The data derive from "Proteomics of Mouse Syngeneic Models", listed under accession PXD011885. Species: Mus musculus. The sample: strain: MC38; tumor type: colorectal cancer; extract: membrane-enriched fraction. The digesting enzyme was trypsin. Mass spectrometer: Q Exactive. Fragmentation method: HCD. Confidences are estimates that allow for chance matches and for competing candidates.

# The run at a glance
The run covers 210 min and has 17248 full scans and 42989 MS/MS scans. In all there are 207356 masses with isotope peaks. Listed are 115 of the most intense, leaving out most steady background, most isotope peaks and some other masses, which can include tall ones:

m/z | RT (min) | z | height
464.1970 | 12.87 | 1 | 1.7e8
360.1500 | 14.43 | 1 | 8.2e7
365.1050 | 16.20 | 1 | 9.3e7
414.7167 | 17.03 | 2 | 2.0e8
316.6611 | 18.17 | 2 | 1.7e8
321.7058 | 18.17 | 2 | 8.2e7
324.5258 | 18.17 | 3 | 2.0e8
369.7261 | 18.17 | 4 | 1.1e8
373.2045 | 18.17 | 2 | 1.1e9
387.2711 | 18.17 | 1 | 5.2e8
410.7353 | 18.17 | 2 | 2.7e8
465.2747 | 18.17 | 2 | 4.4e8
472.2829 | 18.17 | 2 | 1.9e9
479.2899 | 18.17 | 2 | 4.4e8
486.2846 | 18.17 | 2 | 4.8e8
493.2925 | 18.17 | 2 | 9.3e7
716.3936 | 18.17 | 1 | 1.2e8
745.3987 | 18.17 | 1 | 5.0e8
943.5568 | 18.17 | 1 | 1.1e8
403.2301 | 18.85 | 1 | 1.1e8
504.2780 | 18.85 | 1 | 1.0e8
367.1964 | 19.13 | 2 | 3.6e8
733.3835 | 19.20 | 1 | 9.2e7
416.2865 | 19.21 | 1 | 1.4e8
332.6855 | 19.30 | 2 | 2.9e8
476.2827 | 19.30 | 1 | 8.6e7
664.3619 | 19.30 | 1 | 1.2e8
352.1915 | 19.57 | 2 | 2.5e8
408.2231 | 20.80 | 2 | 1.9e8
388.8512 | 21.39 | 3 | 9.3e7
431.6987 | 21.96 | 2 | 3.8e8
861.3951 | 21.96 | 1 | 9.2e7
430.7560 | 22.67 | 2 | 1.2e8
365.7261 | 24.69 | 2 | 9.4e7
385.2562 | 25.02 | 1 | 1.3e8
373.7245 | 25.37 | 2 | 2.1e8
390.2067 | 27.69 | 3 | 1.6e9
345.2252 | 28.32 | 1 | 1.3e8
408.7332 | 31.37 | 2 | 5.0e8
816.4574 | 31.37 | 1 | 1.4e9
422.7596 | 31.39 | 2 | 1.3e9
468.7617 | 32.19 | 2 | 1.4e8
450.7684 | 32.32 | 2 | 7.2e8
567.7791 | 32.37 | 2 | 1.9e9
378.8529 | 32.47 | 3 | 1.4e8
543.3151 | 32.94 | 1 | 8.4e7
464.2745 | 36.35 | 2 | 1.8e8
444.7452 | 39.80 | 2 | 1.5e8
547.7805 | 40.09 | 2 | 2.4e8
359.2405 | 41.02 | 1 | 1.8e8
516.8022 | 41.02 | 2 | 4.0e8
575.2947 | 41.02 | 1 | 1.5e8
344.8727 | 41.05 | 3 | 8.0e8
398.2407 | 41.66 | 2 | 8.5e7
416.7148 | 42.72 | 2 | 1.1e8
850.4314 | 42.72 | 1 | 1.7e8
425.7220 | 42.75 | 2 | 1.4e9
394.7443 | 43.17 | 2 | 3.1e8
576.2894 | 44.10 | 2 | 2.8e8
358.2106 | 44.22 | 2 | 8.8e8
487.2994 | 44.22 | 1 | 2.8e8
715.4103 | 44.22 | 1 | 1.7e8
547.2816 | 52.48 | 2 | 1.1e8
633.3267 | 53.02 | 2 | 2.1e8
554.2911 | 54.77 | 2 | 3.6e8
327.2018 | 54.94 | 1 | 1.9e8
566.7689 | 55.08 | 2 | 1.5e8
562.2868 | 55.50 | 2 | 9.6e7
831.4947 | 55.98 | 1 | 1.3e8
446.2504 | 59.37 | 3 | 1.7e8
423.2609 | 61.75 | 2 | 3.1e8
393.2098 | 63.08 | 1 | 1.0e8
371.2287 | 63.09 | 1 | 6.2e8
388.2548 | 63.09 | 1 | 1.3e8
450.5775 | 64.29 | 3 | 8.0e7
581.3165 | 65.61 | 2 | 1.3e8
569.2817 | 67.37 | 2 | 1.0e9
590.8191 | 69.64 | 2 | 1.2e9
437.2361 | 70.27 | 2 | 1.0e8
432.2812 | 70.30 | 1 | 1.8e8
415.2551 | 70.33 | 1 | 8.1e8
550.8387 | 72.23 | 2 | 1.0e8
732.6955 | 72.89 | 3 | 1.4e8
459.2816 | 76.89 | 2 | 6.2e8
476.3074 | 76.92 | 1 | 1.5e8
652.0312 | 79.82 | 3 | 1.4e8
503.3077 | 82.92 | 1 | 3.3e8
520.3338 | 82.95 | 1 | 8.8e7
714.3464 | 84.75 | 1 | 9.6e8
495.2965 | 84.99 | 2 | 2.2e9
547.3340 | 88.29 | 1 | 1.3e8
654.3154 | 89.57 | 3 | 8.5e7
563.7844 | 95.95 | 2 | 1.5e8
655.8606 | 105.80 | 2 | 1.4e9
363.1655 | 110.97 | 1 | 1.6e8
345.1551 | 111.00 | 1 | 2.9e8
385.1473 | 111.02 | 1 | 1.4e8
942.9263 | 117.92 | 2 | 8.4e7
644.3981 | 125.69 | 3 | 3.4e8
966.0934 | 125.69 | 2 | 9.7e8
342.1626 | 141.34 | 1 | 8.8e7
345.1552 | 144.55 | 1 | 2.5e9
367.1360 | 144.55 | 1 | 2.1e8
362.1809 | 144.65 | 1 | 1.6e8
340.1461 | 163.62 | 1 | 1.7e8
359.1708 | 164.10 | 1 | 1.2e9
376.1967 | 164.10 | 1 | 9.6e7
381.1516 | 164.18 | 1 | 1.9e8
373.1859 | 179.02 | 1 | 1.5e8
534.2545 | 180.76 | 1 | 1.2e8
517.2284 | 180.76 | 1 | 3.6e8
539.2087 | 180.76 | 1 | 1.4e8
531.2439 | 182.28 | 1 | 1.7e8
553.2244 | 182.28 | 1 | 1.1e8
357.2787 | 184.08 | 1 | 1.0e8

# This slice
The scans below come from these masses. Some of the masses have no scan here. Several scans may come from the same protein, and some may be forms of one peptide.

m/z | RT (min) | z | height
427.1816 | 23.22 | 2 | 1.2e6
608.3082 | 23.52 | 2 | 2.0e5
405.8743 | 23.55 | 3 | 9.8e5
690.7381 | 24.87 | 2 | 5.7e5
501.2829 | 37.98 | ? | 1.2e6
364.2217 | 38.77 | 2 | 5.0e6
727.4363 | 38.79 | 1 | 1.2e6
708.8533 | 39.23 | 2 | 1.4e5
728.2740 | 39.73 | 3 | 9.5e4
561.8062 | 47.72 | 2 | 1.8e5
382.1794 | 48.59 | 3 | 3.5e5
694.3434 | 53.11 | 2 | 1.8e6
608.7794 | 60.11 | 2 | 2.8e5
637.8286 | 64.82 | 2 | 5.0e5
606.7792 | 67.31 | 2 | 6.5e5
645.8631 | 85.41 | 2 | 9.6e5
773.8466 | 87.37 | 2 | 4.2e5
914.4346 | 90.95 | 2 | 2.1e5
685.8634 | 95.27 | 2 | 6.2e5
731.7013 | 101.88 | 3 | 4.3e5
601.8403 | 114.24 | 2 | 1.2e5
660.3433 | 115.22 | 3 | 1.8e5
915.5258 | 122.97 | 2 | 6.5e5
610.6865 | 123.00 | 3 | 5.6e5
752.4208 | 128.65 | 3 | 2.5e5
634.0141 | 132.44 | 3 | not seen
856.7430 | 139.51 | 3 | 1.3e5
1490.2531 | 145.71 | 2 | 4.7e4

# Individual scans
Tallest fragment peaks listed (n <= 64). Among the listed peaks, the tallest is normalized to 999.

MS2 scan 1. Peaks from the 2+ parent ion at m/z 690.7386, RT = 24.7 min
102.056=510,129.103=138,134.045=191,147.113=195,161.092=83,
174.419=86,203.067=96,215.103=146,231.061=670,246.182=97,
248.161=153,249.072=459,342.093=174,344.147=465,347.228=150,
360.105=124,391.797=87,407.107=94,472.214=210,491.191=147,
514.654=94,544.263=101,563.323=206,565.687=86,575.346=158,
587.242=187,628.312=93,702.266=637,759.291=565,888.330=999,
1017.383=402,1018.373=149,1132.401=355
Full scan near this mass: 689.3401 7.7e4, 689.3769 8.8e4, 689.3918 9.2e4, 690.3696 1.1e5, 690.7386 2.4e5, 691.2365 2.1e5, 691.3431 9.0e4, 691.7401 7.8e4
Peptide candidates:
* RDAEDDGEEDDD (prob. 99%)
Explained peaks:
102.056=510 immonium E,129.103=138 ?,134.045=191 y1,147.113=195 ?,161.092=83 ?,
174.419=86 ?,203.067=96 ?,215.103=146 ?,231.061=670 y2-H2O,246.182=97 ?,
248.161=153 ?,249.072=459 y2,342.093=174 internal EDD-H2O,344.147=465 ?,347.228=150 ?,
360.105=124 internal EDD,391.797=87 ?,407.107=94 ?,472.214=210 b4,491.191=147 ?,
514.654=94 ?,544.263=101 ?,563.323=206 ?,565.687=86 ?,575.346=158 ?,
587.242=187 b5,628.312=93 ?,702.266=637 b6,759.291=565 b7,888.330=999 b8,
1017.383=402 b9,1018.373=149 ?,1132.401=355 b10

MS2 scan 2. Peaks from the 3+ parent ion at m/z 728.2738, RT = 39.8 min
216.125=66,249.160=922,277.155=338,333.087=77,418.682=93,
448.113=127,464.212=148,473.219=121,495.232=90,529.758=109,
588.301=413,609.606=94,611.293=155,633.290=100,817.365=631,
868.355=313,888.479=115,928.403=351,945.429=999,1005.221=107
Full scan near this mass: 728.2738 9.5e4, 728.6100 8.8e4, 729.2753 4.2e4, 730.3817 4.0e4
Peptide candidates:
* C(cam)DGDPDC(cam)KDGSDEVNC(cam)PSR (prob. 55%)
* none of these (prob. 45%)
Explained peaks:
216.125=66 ?,249.160=922 ?,277.155=338 ?,333.087=77 b3,418.682=93 ?,
448.113=127 b4,464.212=148 ?,473.219=121 ?,495.232=90 ?,529.758=109 ?,
588.301=413 ?,609.606=94 ?,611.293=155 ?,633.290=100 y5,817.365=631 ?,
868.355=313 y15^2+,888.479=115 ?,928.403=351 ?,945.429=999 ?,1005.221=107 ?

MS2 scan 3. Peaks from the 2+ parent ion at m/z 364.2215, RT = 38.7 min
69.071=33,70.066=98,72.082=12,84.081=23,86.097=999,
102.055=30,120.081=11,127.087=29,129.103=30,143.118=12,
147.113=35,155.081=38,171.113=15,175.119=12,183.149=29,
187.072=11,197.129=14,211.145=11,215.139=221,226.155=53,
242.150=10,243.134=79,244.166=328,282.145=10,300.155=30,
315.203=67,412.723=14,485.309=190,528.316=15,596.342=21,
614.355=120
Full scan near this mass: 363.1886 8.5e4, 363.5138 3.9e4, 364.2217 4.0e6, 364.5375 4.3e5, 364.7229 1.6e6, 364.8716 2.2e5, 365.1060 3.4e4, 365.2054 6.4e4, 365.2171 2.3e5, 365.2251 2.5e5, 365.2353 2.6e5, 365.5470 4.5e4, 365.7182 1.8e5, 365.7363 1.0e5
Peptide candidates:
* IEGLAPK (prob. 99%)
Explained peaks:
69.071=33 ?,70.066=98 immonium P,72.082=12 ?,84.081=23 immonium K-NH3,86.097=999 immonium L/I,
102.055=30 immonium E,120.081=11 ?,127.087=29 ?,129.103=30 y1-H2O,143.118=12 internal GL-CO,
147.113=35 y1,155.081=38 ?,171.113=15 internal GL,175.119=12 ?,183.149=29 ?,
187.072=11 internal EG,197.129=14 ?,211.145=11 ?,215.139=221 a2,226.155=53 y2-H2O,
242.150=10 internal GLA,243.134=79 b2,244.166=328 y2,282.145=10 b3-H2O,300.155=30 b3,
315.203=67 y3,412.723=14 ?,485.309=190 y5,528.316=15 ?,596.342=21 y6-H2O,
614.355=120 y6

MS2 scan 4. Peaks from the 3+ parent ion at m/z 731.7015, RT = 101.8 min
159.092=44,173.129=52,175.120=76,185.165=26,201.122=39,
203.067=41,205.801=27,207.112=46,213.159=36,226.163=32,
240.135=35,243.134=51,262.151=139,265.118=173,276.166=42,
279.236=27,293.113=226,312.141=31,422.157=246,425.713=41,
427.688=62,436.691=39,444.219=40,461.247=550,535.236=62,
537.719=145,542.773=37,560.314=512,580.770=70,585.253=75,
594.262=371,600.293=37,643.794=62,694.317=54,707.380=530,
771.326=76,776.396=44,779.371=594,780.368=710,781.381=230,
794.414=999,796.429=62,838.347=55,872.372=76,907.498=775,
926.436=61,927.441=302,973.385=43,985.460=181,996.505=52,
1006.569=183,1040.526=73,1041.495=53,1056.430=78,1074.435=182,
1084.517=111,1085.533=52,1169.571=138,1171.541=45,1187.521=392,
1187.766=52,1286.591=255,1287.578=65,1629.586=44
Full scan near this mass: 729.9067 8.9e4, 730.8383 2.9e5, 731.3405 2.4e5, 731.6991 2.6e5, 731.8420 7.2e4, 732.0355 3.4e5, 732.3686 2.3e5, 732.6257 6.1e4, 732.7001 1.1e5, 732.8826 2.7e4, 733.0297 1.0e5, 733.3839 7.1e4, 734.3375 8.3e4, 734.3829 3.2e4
Peptide candidates:
* SDPGRETDDTLVLSFVGQTR (prob. 99%)
Explained peaks:
159.092=44 ?,173.129=52 internal LS-CO,175.120=76 y1,185.165=26 internal LV-CO,201.122=39 internal LS,
203.067=41 b2,205.801=27 ?,207.112=46 ?,213.159=36 internal LV,226.163=32 ?,
240.135=35 ?,243.134=51 ?,262.151=139 ?,265.118=173 ?,276.166=42 y2,
279.236=27 ?,293.113=226 ?,312.141=31 ?,422.157=246 ?,425.713=41 ?,
427.688=62 ?,436.691=39 ?,444.219=40 y4-NH3,461.247=550 y4,535.236=62 ?,
537.719=145 b10^2+,542.773=37 ?,560.314=512 y5,580.770=70 ?,585.253=75 b11-H2O^2+,
594.262=371 b11^2+,600.293=37 ?,643.794=62 b12^2+,694.317=54 ?,707.380=530 y6,
771.326=76 ?,776.396=44 y14^2+,779.371=594 ?,780.368=710 ?,781.381=230 ?,
794.414=999 y7,796.429=62 ?,838.347=55 ?,872.372=76 ?,907.498=775 y8,
926.436=61 ?,927.441=302 ?,973.385=43 b9,985.460=181 ?,996.505=52 ?,
1006.569=183 y9,1040.526=73 ?,1041.495=53 ?,1056.430=78 b10-H2O,1074.435=182 b10,
1084.517=111 ?,1085.533=52 ?,1169.571=138 ?,1171.541=45 ?,1187.521=392 b11,
1187.766=52 ?,1286.591=255 b12,1287.578=65 ?,1629.586=44 ?
Probably co-isolated: YEELFPAFSDSR (2+, m/z 730.84): y2 262.15, b2 293.11, b3 422.16, b4 535.24, y7 779.37, y8 926.44

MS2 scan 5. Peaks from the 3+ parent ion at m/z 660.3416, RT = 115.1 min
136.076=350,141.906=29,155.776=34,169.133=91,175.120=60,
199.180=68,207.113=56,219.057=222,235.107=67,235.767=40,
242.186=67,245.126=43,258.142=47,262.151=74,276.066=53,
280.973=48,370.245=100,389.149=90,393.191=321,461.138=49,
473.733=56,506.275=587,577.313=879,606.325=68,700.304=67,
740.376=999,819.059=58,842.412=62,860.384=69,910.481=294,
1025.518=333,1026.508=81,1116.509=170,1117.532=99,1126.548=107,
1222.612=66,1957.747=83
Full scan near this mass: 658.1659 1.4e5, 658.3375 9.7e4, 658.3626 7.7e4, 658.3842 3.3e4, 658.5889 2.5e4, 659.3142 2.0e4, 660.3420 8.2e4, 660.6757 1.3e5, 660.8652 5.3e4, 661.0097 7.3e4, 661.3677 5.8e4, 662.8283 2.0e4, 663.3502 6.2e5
Peptide candidates:
* LKQPVDC(cam)LDGLYALMSR (prob. 99%)
Explained peaks:
136.076=350 immonium Y,141.906=29 ?,155.776=34 ?,169.133=91 ?,175.120=60 y1,
199.180=68 ?,207.113=56 internal YA-CO,219.057=222 ?,235.107=67 internal YA,235.767=40 ?,
242.186=67 b2,245.126=43 y2-NH3,258.142=47 ?,262.151=74 y2,276.066=53 internal DC(cam),
280.973=48 ?,370.245=100 b3,389.149=90 internal DC(cam)L,393.191=321 y3,461.138=49 ?,
473.733=56 ?,506.275=587 y4,577.313=879 y5,606.325=68 ?,700.304=67 ?,
740.376=999 y6,819.059=58 ?,842.412=62 ?,860.384=69 ?,910.481=294 y8,
1025.518=333 y9,1026.508=81 ?,1116.509=170 ?,1117.532=99 ?,1126.548=107 b10,
1222.612=66 b11-NH3,1957.747=83 ?

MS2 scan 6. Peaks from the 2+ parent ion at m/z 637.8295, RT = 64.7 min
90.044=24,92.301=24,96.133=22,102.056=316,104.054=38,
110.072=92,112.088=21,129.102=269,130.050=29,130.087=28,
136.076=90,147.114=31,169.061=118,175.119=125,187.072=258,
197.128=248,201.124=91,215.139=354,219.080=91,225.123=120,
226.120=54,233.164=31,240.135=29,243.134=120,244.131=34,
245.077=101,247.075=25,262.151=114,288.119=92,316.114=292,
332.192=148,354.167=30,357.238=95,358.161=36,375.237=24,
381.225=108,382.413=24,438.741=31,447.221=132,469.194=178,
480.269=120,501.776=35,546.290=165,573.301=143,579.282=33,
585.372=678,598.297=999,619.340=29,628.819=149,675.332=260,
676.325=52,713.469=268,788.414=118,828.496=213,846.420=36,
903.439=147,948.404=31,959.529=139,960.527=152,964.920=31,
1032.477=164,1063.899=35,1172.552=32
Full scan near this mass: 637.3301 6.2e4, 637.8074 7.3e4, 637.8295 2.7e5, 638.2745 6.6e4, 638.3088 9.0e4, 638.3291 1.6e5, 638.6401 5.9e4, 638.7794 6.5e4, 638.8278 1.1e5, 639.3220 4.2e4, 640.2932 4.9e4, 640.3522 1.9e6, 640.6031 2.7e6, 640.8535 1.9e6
Peptide candidates:
* (ac)-SGEMDKPLISR (prob. 90%)
Explained peaks:
90.044=24 ?,92.301=24 ?,96.133=22 ?,102.056=316 a1,104.054=38 immonium M,
110.072=92 ?,112.088=21 immonium R-NH3,129.102=269 ?,130.050=29 b1,130.087=28 ?,
136.076=90 ?,147.114=31 ?,169.061=118 b2-H2O,175.119=125 y1,187.072=258 b2,
197.128=248 ?,201.124=91 ?,215.139=354 ?,219.080=91 ?,225.123=120 ?,
226.120=54 ?,233.164=31 ?,240.135=29 ?,243.134=120 ?,244.131=34 ?,
245.077=101 ?,247.075=25 ?,262.151=114 y2,288.119=92 a3,316.114=292 b3,
332.192=148 ?,354.167=30 ?,357.238=95 y6^2+,358.161=36 ?,375.237=24 y3,
381.225=108 ?,382.413=24 ?,438.741=31 ?,447.221=132 ?,469.194=178 ?,
480.269=120 y8^2+,501.776=35 ?,546.290=165 ?,573.301=143 y10^2+,579.282=33 ?,
585.372=678 y5,598.297=999 ?,619.340=29 ?,628.819=149 p-H2O^2+,675.332=260 ?,
676.325=52 ?,713.469=268 y6,788.414=118 ?,828.496=213 y7,846.420=36 ?,
903.439=147 ?,948.404=31 ?,959.529=139 y8,960.527=152 y8 iso1,964.920=31 ?,
1032.477=164 ?,1063.899=35 ?,1172.552=32 ?

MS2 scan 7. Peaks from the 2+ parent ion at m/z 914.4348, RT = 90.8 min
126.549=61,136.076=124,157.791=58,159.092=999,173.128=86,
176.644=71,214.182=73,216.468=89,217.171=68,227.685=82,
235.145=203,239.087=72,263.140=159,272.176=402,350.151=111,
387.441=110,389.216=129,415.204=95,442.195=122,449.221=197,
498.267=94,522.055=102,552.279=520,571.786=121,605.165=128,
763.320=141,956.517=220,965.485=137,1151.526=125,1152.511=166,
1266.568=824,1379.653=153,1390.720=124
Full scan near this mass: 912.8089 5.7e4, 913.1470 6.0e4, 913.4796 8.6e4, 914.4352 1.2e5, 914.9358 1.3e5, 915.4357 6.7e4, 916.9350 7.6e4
Peptide candidates:
* VYWIDGENEAVYGANK (prob. 90%)
Explained peaks:
126.549=61 ?,136.076=124 immonium Y,157.791=58 ?,159.092=999 immonium W,173.128=86 ?,
176.644=71 ?,214.182=73 ?,216.468=89 ?,217.171=68 ?,227.685=82 ?,
235.145=203 a2,239.087=72 ?,263.140=159 b2,272.176=402 ?,350.151=111 internal YW,
387.441=110 ?,389.216=129 y4,415.204=95 ?,442.195=122 ?,449.221=197 b3,
498.267=94 ?,522.055=102 ?,552.279=520 y5,571.786=121 ?,605.165=128 ?,
763.320=141 ?,956.517=220 ?,965.485=137 y9,1151.526=125 y11,1152.511=166 ?,
1266.568=824 y12,1379.653=153 y13,1390.720=124 ?

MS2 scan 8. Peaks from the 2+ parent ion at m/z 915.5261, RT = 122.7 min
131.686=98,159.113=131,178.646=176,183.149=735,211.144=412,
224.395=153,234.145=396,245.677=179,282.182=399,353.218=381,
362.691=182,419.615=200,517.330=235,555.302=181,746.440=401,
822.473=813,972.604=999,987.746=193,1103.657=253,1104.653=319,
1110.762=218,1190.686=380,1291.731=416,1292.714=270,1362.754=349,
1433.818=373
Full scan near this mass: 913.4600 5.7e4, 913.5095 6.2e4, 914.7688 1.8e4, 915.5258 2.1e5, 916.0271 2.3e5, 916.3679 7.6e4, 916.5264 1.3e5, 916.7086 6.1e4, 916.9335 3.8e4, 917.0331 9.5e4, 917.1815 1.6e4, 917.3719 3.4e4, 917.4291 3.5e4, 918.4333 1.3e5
Peptide candidates:
* SVPLAATSMLITQGLISK (prob. 99%)
Explained peaks:
131.686=98 ?,159.113=131 a2,178.646=176 ?,183.149=735 internal PL-CO,211.144=412 internal PL,
224.395=153 ?,234.145=396 y2,245.677=179 ?,282.182=399 internal PLA,353.218=381 internal PLAA,
362.691=182 ?,419.615=200 ?,517.330=235 y5,555.302=181 ?,746.440=401 y7,
822.473=813 y16^2+,972.604=999 y9,987.746=193 ?,1103.657=253 y10,1104.653=319 y10 iso1,
1110.762=218 ?,1190.686=380 y11,1291.731=416 y12,1292.714=270 ?,1362.754=349 y13,
1433.818=373 y14

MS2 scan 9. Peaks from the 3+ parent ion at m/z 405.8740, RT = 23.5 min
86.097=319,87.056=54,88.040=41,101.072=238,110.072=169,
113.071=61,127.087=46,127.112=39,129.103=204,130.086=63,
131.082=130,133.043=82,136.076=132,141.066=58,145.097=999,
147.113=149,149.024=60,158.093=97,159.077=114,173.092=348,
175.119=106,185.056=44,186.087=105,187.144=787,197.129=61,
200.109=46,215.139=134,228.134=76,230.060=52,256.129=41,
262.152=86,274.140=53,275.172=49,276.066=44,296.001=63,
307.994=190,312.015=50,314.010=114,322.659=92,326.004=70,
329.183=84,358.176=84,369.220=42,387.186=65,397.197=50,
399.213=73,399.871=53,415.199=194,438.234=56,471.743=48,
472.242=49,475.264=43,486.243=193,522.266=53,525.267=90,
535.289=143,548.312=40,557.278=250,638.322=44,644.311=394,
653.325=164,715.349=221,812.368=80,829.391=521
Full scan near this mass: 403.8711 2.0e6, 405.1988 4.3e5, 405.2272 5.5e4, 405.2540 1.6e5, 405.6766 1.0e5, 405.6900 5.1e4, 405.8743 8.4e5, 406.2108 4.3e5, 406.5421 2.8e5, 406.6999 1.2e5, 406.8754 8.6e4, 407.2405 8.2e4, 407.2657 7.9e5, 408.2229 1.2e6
Peptide candidates:
* TATINASASHSR (prob. 99%)
Explained peaks:
86.097=319 immonium L/I,87.056=54 immonium N,88.040=41 ?,101.072=238 ?,110.072=169 immonium H,
113.071=61 ?,127.087=46 ?,127.112=39 ?,129.103=204 ?,130.086=63 ?,
131.082=130 internal AS-CO,133.043=82 ?,136.076=132 ?,141.066=58 internal AS-H2O,145.097=999 a2,
147.113=149 ?,149.024=60 ?,158.093=97 y1-NH3,159.077=114 internal AS,173.092=348 b2,
175.119=106 y1,185.056=44 ?,186.087=105 internal NA,187.144=787 internal TI-CO,197.129=61 internal TI-H2O,
200.109=46 y3^2+,215.139=134 internal TI,228.134=76 internal IN,230.060=52 ?,256.129=41 b3-H2O,
262.152=86 y2,274.140=53 b3,275.172=49 ?,276.066=44 ?,296.001=63 ?,
307.994=190 ?,312.015=50 ?,314.010=114 ?,322.659=92 y6^2+,326.004=70 ?,
329.183=84 internal TIN,358.176=84 y7^2+,369.220=42 ?,387.186=65 ?,397.197=50 ?,
399.213=73 y3,399.871=53 p-H2O^3+,415.199=194 y8^2+,438.234=56 ?,471.743=48 y9^2+,
472.242=49 y9^2+ iso1,475.264=43 ?,486.243=193 y4,522.266=53 y10^2+,525.267=90 ?,
535.289=143 ?,548.312=40 ?,557.278=250 y5,638.322=44 ?,644.311=394 y6,
653.325=164 ?,715.349=221 y7,812.368=80 y8-NH3,829.391=521 y8

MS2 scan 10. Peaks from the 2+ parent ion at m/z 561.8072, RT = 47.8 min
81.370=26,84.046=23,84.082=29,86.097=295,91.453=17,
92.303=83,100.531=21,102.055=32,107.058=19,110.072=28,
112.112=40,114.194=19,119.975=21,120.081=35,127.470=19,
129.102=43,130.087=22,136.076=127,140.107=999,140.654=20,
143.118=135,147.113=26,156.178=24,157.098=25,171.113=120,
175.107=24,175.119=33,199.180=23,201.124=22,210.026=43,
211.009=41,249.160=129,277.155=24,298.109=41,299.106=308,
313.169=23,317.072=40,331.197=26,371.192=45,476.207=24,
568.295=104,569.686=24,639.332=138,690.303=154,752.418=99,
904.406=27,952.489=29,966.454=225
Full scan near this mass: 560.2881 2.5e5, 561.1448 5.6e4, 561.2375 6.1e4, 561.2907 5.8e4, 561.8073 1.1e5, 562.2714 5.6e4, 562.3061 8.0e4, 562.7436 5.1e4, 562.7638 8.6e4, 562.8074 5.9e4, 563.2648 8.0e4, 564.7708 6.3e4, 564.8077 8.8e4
Peptide candidates:
* GLEALAANHAR (prob. 99%)
Explained peaks:
81.370=26 ?,84.046=23 immonium E-H2O,84.082=29 ?,86.097=295 immonium L/I,91.453=17 ?,
92.303=83 ?,100.531=21 ?,102.055=32 immonium E,107.058=19 ?,110.072=28 immonium H,
112.112=40 ?,114.194=19 ?,119.975=21 ?,120.081=35 ?,127.470=19 ?,
129.102=43 ?,130.087=22 ?,136.076=127 ?,140.107=999 ?,140.654=20 ?,
143.118=135 a2,147.113=26 ?,156.178=24 ?,157.098=25 ?,171.113=120 b2,
175.107=24 ?,175.119=33 y1,199.180=23 ?,201.124=22 ?,210.026=43 ?,
211.009=41 ?,249.160=129 ?,277.155=24 ?,298.109=41 ?,299.106=308 ?,
313.169=23 ?,317.072=40 ?,331.197=26 ?,371.192=45 b4,476.207=24 ?,
568.295=104 y5,569.686=24 ?,639.332=138 y6,690.303=154 ?,752.418=99 y7,
904.406=27 ?,952.489=29 y9,966.454=225 ?

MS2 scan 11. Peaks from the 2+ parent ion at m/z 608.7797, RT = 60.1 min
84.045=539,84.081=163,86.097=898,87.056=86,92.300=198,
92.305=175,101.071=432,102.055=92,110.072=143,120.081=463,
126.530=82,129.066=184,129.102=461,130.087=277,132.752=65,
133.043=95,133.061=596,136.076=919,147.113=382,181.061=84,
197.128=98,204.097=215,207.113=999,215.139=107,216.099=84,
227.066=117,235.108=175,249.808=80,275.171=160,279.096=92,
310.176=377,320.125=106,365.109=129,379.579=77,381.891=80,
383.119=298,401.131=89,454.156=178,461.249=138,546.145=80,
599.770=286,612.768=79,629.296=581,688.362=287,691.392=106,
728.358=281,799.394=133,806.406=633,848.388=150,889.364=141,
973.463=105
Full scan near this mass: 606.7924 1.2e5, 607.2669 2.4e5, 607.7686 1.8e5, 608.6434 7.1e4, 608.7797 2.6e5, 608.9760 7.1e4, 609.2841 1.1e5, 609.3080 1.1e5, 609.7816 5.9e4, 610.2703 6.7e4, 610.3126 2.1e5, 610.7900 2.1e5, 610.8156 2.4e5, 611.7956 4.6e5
Peptide candidates:
* QDSSAVGFDYK (prob. 99%)
Explained peaks:
84.045=539 immonium Q-NH3,84.081=163 immonium K-NH3,86.097=898 ?,87.056=86 ?,92.300=198 ?,
92.305=175 ?,101.071=432 a1,102.055=92 ?,110.072=143 ?,120.081=463 immonium F,
126.530=82 ?,129.066=184 ?,129.102=461 y1-H2O,130.087=277 y1-NH3,132.752=65 ?,
133.043=95 ?,133.061=596 ?,136.076=919 immonium Y,147.113=382 y1,181.061=84 ?,
197.128=98 ?,204.097=215 ?,207.113=999 ?,215.139=107 ?,216.099=84 a2,
227.066=117 b2-NH3,235.108=175 ?,249.808=80 ?,275.171=160 ?,279.096=92 ?,
310.176=377 y2,320.125=106 internal GFD,365.109=129 ?,379.579=77 ?,381.891=80 ?,
383.119=298 ?,401.131=89 b4-NH3,454.156=178 ?,461.249=138 ?,546.145=80 ?,
599.770=286 p-H2O^2+,612.768=79 ?,629.296=581 y5,688.362=287 ?,691.392=106 ?,
728.358=281 y6,799.394=133 y7,806.406=633 ?,848.388=150 ?,889.364=141 b9-H2O,
973.463=105 y9

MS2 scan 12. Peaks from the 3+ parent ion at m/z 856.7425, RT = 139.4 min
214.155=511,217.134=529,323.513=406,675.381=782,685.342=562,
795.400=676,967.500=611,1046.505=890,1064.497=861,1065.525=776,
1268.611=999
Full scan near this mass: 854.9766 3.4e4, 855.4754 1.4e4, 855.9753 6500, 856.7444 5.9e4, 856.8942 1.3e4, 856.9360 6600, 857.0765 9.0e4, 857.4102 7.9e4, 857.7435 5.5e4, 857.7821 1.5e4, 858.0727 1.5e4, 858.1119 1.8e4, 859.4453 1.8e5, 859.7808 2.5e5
Peptide candidates:
* QLASVADQPFENGFEEMIQWTK (prob. 60%)
* none of these (prob. 40%)
Explained peaks:
214.155=511 a2,217.134=529 ?,323.513=406 ?,675.381=782 y5,685.342=562 b7,
795.400=676 b8-H2O,967.500=611 ?,1046.505=890 y8-H2O,1064.497=861 y8,1065.525=776 ?,
1268.611=999 y10

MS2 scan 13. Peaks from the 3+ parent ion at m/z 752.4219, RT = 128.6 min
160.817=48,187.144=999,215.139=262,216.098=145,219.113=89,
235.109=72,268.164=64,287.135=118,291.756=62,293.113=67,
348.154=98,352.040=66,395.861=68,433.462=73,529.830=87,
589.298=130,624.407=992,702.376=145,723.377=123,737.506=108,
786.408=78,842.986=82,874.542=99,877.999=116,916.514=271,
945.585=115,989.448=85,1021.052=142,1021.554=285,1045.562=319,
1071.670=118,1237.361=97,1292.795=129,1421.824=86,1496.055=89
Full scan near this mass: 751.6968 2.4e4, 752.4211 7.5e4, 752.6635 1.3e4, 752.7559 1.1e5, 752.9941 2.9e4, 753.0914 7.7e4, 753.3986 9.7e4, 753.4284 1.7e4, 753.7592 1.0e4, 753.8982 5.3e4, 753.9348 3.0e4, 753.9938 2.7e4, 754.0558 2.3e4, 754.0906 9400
Peptide candidates:
* TISQAAYEVSFLAHIPPLGLK (prob. 90%)
Explained peaks:
160.817=48 ?,187.144=999 a2,215.139=262 b2,216.098=145 internal SQ,219.113=89 ?,
235.109=72 internal AY,268.164=64 internal PLG,287.135=118 internal SQA,291.756=62 ?,293.113=67 internal YE,
348.154=98 ?,352.040=66 ?,395.861=68 ?,433.462=73 ?,529.830=87 y10^2+,
589.298=130 ?,624.407=992 y6,702.376=145 ?,723.377=123 ?,737.506=108 y7,
786.408=78 ?,842.986=82 ?,874.542=99 y8,877.999=116 y16^2+,916.514=271 ?,
945.585=115 y9,989.448=85 ?,1021.052=142 y19^2+,1021.554=285 y19^2+ iso1,1045.562=319 ?,
1071.670=118 ?,1237.361=97 ?,1292.795=129 y12,1421.824=86 ?,1496.055=89 ?

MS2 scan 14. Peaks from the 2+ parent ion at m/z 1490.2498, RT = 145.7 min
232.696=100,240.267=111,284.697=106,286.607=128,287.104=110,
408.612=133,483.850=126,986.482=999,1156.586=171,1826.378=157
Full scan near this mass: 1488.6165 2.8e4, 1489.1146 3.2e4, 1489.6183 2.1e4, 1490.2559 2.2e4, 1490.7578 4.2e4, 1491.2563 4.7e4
Peptide candidates:
* NGDGVVDIGELQQGLQSLGIPLGQDAEEK (prob. 60%)
* none of these (prob. 40%)
Explained peaks:
232.696=100 ?,240.267=111 ?,284.697=106 ?,286.607=128 ?,287.104=110 b3,
408.612=133 ?,483.850=126 ?,986.482=999 y9,1156.586=171 y11,1826.378=157 ?

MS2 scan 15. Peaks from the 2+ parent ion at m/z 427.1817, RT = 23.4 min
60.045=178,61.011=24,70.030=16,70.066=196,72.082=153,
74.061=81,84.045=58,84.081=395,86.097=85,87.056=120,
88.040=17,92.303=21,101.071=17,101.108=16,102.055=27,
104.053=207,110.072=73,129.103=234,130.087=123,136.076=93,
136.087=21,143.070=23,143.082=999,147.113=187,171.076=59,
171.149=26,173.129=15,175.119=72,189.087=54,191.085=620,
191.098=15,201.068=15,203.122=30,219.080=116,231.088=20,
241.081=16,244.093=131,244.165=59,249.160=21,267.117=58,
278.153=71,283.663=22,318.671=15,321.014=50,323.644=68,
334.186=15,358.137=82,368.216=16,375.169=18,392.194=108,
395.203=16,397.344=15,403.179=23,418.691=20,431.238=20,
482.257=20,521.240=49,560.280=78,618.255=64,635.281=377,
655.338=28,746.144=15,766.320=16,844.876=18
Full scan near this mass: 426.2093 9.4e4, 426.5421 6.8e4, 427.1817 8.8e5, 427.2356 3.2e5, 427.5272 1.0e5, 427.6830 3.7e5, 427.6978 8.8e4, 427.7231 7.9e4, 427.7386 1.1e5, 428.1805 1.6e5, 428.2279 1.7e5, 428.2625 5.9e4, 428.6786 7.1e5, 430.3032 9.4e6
Peptide candidates:
* SMNENMK (prob. 99%)
Explained peaks:
60.045=178 a1,61.011=24 ?,70.030=16 ?,70.066=196 ?,72.082=153 ?,
74.061=81 ?,84.045=58 immonium E-H2O,84.081=395 immonium K-NH3,86.097=85 ?,87.056=120 immonium N,
88.040=17 ?,92.303=21 ?,101.071=17 ?,101.108=16 immonium K,102.055=27 immonium E,
104.053=207 immonium M,110.072=73 ?,129.103=234 y1-H2O,130.087=123 y1-NH3,136.076=93 ?,
136.087=21 ?,143.070=23 ?,143.082=999 ?,147.113=187 y1,171.076=59 ?,
171.149=26 ?,173.129=15 ?,175.119=72 ?,189.087=54 ?,191.085=620 a2,
191.098=15 ?,201.068=15 b2-H2O,203.122=30 ?,219.080=116 b2,231.088=20 ?,
241.081=16 ?,244.093=131 ?,244.165=59 ?,249.160=21 ?,267.117=58 ?,
278.153=71 y2,283.663=22 ?,318.671=15 ?,321.014=50 ?,323.644=68 ?,
334.186=15 ?,358.137=82 internal NEN,368.216=16 ?,375.169=18 y3-NH3,392.194=108 y3,
395.203=16 ?,397.344=15 ?,403.179=23 ?,418.691=20 ?,431.238=20 ?,
482.257=20 ?,521.240=49 y4,560.280=78 ?,618.255=64 y5-NH3,635.281=377 y5,
655.338=28 ?,746.144=15 ?,766.320=16 y6,844.876=18 ?

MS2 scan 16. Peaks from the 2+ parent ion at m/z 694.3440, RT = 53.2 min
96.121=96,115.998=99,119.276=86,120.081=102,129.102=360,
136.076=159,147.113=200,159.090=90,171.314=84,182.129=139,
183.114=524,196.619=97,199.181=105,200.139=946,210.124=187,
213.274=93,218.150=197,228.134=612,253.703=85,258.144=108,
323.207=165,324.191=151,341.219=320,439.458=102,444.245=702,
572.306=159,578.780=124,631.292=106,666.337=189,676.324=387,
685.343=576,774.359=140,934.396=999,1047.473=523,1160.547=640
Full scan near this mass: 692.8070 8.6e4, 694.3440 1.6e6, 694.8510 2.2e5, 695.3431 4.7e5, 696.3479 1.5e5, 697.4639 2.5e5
Peptide candidates:
* QVLIC(cam)SDQPEAK (prob. 90%)
Explained peaks:
96.121=96 ?,115.998=99 ?,119.276=86 ?,120.081=102 ?,129.102=360 y1-H2O,
136.076=159 ?,147.113=200 y1,159.090=90 ?,171.314=84 ?,182.129=139 ?,
183.114=524 ?,196.619=97 ?,199.181=105 ?,200.139=946 a2,210.124=187 b2-H2O,
213.274=93 ?,218.150=197 y2,228.134=612 b2,253.703=85 ?,258.144=108 ?,
323.207=165 b3-H2O,324.191=151 b3-NH3,341.219=320 b3,439.458=102 ?,444.245=702 y4,
572.306=159 y5,578.780=124 ?,631.292=106 ?,666.337=189 ?,676.324=387 ?,
685.343=576 p-H2O^2+,774.359=140 y7,934.396=999 y8,1047.473=523 y9,1160.547=640 y10

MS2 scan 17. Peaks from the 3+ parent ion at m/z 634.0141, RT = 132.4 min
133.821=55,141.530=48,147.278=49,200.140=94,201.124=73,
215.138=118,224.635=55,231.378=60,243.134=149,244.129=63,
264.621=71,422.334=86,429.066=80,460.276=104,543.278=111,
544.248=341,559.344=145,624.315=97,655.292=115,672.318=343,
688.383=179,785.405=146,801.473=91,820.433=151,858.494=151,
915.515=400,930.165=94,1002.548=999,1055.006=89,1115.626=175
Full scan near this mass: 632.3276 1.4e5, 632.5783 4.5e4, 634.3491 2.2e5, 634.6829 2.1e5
Peptide candidates:
* LELSDNIISGGLEVLAEK (prob. 99%)
Explained peaks:
133.821=55 ?,141.530=48 ?,147.278=49 ?,200.140=94 ?,201.124=73 internal LS,
215.138=118 a2,224.635=55 ?,231.378=60 ?,243.134=149 b2,244.129=63 ?,
264.621=71 ?,422.334=86 ?,429.066=80 ?,460.276=104 y4,543.278=111 ?,
544.248=341 ?,559.344=145 y5,624.315=97 ?,655.292=115 b6-NH3,672.318=343 b6,
688.383=179 y6,785.405=146 b7,801.473=91 y7,820.433=151 ?,858.494=151 y8,
915.515=400 y9,930.165=94 ?,1002.548=999 y10,1055.006=89 ?,1115.626=175 y11

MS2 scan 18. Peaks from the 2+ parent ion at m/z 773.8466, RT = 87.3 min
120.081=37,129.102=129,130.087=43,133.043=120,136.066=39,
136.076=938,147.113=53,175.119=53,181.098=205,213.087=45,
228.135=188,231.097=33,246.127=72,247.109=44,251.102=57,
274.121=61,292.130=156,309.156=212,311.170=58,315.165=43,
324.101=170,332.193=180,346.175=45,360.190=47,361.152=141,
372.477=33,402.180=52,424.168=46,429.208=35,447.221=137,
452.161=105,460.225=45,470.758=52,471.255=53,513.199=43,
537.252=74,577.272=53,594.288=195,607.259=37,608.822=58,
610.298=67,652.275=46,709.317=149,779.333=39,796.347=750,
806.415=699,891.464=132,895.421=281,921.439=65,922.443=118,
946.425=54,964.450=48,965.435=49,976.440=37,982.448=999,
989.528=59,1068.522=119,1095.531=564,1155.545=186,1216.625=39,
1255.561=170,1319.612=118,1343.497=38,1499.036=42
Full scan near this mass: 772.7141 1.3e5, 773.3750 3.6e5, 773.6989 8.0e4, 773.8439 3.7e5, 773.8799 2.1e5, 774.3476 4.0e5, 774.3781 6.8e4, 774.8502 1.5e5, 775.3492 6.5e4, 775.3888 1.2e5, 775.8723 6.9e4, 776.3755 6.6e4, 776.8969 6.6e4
Peptide candidates:
* GAYC(cam)LSVSDFDNAK (prob. 99%)
Explained peaks:
120.081=37 immonium F,129.102=129 y1-H2O,130.087=43 y1-NH3,133.043=120 immonium C(cam),136.066=39 ?,
136.076=938 immonium Y,147.113=53 y1,175.119=53 ?,181.098=205 ?,213.087=45 ?,
228.135=188 ?,231.097=33 ?,246.127=72 ?,247.109=44 ?,251.102=57 ?,
274.121=61 b3-H2O,292.130=156 b3,309.156=212 ?,311.170=58 ?,315.165=43 y3-NH3,
324.101=170 internal YC(cam),332.193=180 y3,346.175=45 ?,360.190=47 ?,361.152=141 internal C(cam)LS,
372.477=33 ?,402.180=52 ?,424.168=46 a4,429.208=35 y4-H2O,447.221=137 y4,
452.161=105 b4,460.225=45 internal C(cam)LSV,470.758=52 ?,471.255=53 ?,513.199=43 ?,
537.252=74 ?,577.272=53 ?,594.288=195 y5,607.259=37 ?,608.822=58 ?,
610.298=67 ?,652.275=46 b6,709.317=149 y6,779.333=39 ?,796.347=750 y7,
806.415=699 ?,891.464=132 ?,895.421=281 y8,921.439=65 ?,922.443=118 ?,
946.425=54 ?,964.450=48 ?,965.435=49 ?,976.440=37 ?,982.448=999 y9,
989.528=59 ?,1068.522=119 ?,1095.531=564 y10,1155.545=186 ?,1216.625=39 ?,
1255.561=170 y11,1319.612=118 ?,1343.497=38 ?,1499.036=42 ?

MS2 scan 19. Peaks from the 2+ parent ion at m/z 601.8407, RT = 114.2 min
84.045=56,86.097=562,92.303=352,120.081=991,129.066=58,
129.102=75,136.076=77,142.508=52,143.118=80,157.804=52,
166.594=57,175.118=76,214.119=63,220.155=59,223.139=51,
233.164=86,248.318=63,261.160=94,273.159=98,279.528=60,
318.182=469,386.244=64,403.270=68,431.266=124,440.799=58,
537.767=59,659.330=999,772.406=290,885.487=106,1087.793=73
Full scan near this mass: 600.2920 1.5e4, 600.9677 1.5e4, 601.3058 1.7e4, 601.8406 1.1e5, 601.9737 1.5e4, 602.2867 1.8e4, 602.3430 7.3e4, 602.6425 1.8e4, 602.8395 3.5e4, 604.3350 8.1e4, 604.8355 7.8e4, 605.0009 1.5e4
Peptide candidates:
* GLFLLPC(cam)LNR (prob. 90%)
Explained peaks:
84.045=56 ?,86.097=562 immonium L/I,92.303=352 ?,120.081=991 immonium F,129.066=58 ?,
129.102=75 ?,136.076=77 ?,142.508=52 ?,143.118=80 a2,157.804=52 ?,
166.594=57 ?,175.118=76 y1,214.119=63 ?,220.155=59 ?,223.139=51 ?,
233.164=86 internal LF-CO,248.318=63 ?,261.160=94 internal LF,273.159=98 ?,279.528=60 ?,
318.182=469 b3,386.244=64 ?,403.270=68 a4,431.266=124 b4,440.799=58 ?,
537.767=59 ?,659.330=999 y5,772.406=290 y6,885.487=106 y7,1087.793=73 ?

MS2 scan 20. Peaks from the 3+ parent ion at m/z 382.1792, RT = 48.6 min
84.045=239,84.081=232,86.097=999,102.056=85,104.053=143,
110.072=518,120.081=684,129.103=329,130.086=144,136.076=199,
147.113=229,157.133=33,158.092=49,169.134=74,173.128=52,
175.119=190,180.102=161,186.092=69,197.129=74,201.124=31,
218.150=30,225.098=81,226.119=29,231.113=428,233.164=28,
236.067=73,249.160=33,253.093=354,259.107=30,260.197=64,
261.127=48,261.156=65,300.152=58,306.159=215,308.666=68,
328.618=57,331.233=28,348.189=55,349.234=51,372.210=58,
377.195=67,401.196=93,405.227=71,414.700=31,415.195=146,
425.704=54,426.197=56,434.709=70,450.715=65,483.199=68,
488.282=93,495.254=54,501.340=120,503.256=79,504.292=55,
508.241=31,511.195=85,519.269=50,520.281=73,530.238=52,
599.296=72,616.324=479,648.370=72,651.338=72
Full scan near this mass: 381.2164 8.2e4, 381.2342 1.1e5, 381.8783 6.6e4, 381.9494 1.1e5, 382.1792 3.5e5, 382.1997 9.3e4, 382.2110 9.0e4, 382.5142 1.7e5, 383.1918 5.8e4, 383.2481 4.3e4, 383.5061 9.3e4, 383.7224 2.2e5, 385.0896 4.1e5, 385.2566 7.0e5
Peptide candidates:
* EFDHPNVMR (prob. 99%)
Explained peaks:
84.045=239 immonium E-H2O,84.081=232 ?,86.097=999 ?,102.056=85 a1,104.053=143 immonium M,
110.072=518 immonium H,120.081=684 immonium F,129.103=329 ?,130.086=144 ?,136.076=199 ?,
147.113=229 ?,157.133=33 ?,158.092=49 y1-NH3,169.134=74 ?,173.128=52 ?,
175.119=190 y1,180.102=161 ?,186.092=69 ?,197.129=74 ?,201.124=31 ?,
218.150=30 ?,225.098=81 ?,226.119=29 ?,231.113=428 ?,233.164=28 ?,
236.067=73 ?,249.160=33 ?,253.093=354 ?,259.107=30 b2-H2O,260.197=64 ?,
261.127=48 ?,261.156=65 ?,300.152=58 y5-NH3^2+,306.159=215 y2,308.666=68 y5^2+,
328.618=57 ?,331.233=28 ?,348.189=55 ?,349.234=51 ?,372.210=58 ?,
377.195=67 y6^2+,401.196=93 ?,405.227=71 y3,414.700=31 ?,415.195=146 ?,
425.704=54 y7-H2O^2+,426.197=56 y7-NH3^2+,434.709=70 y7^2+,450.715=65 ?,483.199=68 ?,
488.282=93 ?,495.254=54 ?,501.340=120 ?,503.256=79 ?,504.292=55 ?,
508.241=31 y8^2+,511.195=85 b4-H2O,519.269=50 y4,520.281=73 ?,530.238=52 ?,
599.296=72 y5-NH3,616.324=479 y5,648.370=72 ?,651.338=72 ?

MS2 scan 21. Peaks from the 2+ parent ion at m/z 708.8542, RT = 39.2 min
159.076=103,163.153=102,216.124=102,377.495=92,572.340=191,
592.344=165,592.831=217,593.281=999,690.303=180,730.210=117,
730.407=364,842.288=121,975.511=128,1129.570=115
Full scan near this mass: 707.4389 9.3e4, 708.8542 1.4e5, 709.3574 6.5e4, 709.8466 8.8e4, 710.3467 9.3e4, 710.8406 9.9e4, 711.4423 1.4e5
Peptide candidates:
* ASEGPSSAASPAGTVK (prob. 90%)
Explained peaks:
159.076=103 b2,163.153=102 ?,216.124=102 ?,377.495=92 ?,572.340=191 y6,
592.344=165 ?,592.831=217 ?,593.281=999 ?,690.303=180 ?,730.210=117 ?,
730.407=364 y8,842.288=121 ?,975.511=128 y11,1129.570=115 y13

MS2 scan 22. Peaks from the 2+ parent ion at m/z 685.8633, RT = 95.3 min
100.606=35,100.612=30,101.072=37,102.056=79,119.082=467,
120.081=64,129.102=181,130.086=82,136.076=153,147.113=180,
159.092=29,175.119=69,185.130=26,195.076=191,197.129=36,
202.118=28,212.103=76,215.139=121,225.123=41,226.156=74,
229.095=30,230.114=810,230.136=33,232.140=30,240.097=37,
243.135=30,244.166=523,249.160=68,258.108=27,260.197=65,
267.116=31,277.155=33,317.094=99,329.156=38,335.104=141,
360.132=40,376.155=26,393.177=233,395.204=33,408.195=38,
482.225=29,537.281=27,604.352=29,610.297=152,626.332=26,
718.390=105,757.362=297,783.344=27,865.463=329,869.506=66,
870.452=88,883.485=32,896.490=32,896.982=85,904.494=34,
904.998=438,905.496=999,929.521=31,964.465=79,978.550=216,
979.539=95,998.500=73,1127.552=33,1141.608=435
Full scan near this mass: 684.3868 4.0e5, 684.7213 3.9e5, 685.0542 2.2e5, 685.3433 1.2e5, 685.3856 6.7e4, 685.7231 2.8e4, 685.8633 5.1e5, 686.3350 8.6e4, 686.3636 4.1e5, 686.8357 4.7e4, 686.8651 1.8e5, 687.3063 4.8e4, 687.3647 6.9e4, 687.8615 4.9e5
Peptide candidates:
* TQYIFNNMVLK (prob. 99%)
Explained peaks:
100.606=35 ?,100.612=30 ?,101.072=37 immonium Q,102.056=79 ?,119.082=467 ?,
120.081=64 immonium F,129.102=181 y1-H2O,130.086=82 y1-NH3,136.076=153 immonium Y,147.113=180 y1,
159.092=29 ?,175.119=69 ?,185.130=26 ?,195.076=191 ?,197.129=36 ?,
202.118=28 a2,212.103=76 b2-H2O,215.139=121 ?,225.123=41 ?,226.156=74 ?,
229.095=30 ?,230.114=810 b2,230.136=33 ?,232.140=30 ?,240.097=37 ?,
243.135=30 ?,244.166=523 ?,249.160=68 ?,258.108=27 ?,260.197=65 y2,
267.116=31 ?,277.155=33 ?,317.094=99 ?,329.156=38 ?,335.104=141 ?,
360.132=40 internal NNM,376.155=26 b3-NH3,393.177=233 b3,395.204=33 ?,408.195=38 ?,
482.225=29 ?,537.281=27 ?,604.352=29 y5,610.297=152 ?,626.332=26 ?,
718.390=105 y6,757.362=297 ?,783.344=27 ?,865.463=329 y7,869.506=66 ?,
870.452=88 ?,883.485=32 ?,896.490=32 ?,896.982=85 ?,904.494=34 ?,
904.998=438 ?,905.496=999 ?,929.521=31 ?,964.465=79 ?,978.550=216 y8,
979.539=95 ?,998.500=73 ?,1127.552=33 ?,1141.608=435 y9

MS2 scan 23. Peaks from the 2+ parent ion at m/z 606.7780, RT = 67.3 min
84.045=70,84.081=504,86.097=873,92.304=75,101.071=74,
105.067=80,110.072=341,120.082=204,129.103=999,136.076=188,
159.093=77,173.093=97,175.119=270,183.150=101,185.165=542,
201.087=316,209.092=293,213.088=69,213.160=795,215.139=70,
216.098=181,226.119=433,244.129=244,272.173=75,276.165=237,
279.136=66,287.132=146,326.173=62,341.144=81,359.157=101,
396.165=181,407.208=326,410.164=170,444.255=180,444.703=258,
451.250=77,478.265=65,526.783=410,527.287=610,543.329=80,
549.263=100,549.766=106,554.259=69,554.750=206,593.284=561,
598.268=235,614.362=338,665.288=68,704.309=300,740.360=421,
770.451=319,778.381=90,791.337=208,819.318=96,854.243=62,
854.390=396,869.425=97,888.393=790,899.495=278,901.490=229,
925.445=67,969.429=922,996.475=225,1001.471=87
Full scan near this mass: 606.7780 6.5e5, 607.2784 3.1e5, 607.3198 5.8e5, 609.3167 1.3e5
Peptide candidates:
* DKDNFWMTR (prob. 99%)
Explained peaks:
84.045=70 ?,84.081=504 immonium K-NH3,86.097=873 ?,92.304=75 ?,101.071=74 ?,
105.067=80 ?,110.072=341 ?,120.082=204 immonium F,129.103=999 ?,136.076=188 ?,
159.093=77 immonium W,173.093=97 ?,175.119=270 y1,183.150=101 ?,185.165=542 ?,
201.087=316 ?,209.092=293 ?,213.088=69 ?,213.160=795 ?,215.139=70 ?,
216.098=181 ?,226.119=433 b2-H2O,244.129=244 b2,272.173=75 ?,276.165=237 y2,
279.136=66 ?,287.132=146 ?,326.173=62 ?,341.144=81 b3-H2O,359.157=101 b3,
396.165=181 ?,407.208=326 y3,410.164=170 ?,444.255=180 ?,444.703=258 ?,
451.250=77 ?,478.265=65 ?,526.783=410 ?,527.287=610 ?,543.329=80 ?,
549.263=100 y8^2+,549.766=106 y8^2+ iso1,554.259=69 ?,554.750=206 ?,593.284=561 y4,
598.268=235 p-NH3^2+,614.362=338 ?,665.288=68 ?,704.309=300 ?,740.360=421 y5,
770.451=319 ?,778.381=90 ?,791.337=208 ?,819.318=96 ?,854.243=62 ?,
854.390=396 y6,869.425=97 ?,888.393=790 ?,899.495=278 ?,901.490=229 ?,
925.445=67 ?,969.429=922 y7,996.475=225 ?,1001.471=87 ?

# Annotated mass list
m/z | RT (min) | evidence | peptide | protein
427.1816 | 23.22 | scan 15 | SMNENMK | Plgrkt
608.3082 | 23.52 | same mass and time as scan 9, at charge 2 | TATINASASHSR | Ptgs2
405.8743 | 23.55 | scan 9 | TATINASASHSR | Ptgs2
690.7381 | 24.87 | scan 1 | RDAEDDGEEDDD | Anp32e
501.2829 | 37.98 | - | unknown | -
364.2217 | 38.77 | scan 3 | IEGLAPK | Tomm5 (or a close relative)
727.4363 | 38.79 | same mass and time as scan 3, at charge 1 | IEGLAPK | Tomm5 (or a close relative)
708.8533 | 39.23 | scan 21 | ASEGPSSAASPAGTVK | Urb1
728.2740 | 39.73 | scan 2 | C(cam)DGDPDC(cam)KDGSDEVNC(cam)PSR (uncertain) | Vldlr, if the peptide is right
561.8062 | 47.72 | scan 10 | GLEALAANHAR | Yars2
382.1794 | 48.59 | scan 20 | EFDHPNVMR | Axl
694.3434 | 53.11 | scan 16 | QVLIC(cam)SDQPEAK | Steap3
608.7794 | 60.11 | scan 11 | QDSSAVGFDYK | Cttn
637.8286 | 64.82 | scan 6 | (ac)-SGEMDKPLISR | Steap3
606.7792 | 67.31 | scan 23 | DKDNFWMTR | Actr2
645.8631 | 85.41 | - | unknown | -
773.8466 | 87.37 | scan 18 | GAYC(cam)LSVSDFDNAK | Src
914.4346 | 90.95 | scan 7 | VYWIDGENEAVYGANK | Vldlr
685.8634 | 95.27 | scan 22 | TQYIFNNMVLK | Man2a1
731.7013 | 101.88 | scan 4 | SDPGRETDDTLVLSFVGQTR | Ddb1
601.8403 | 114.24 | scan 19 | GLFLLPC(cam)LNR | a variant or close relative of Steap3
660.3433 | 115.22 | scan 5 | LKQPVDC(cam)LDGLYALMSR | Axl
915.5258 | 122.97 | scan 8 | SVPLAATSMLITQGLISK | Ociad1
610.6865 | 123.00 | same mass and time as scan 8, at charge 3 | SVPLAATSMLITQGLISK | Ociad1
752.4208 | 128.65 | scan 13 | TISQAAYEVSFLAHIPPLGLK | Man2a1
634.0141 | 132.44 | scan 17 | LELSDNIISGGLEVLAEK | Anp32e
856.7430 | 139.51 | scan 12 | QLASVADQPFENGFEEMIQWTK (uncertain) | Mrps31, if the peptide is right
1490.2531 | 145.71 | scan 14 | NGDGVVDIGELQQGLQSLGIPLGQDAEEK (uncertain) | Slc25a24, if the peptide is right

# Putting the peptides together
- Scans 1 and 17: 2 peptides of Acidic leucine-rich nuclear phosphoprotein 32 family member E (Anp32e, P97822). These scans cover residues 69-86 and 249-260 of its 260 residues.
- Scans 5 and 20: 2 peptides of Tyrosine-protein kinase receptor UFO (Axl, Q00993). These scans cover residues 585-593 and 762-778 of its 888 residues.
- Scans 6, 16 and 19: 3 peptides of Metalloreductase STEAP3 (Steap3, Q8CI59) or of its close relatives.
- Scans 13 and 22: 2 peptides of Alpha-mannosidase 2 (Man2a1, P27046). These scans cover residues 191-201 and 696-716 of its 1150 residues.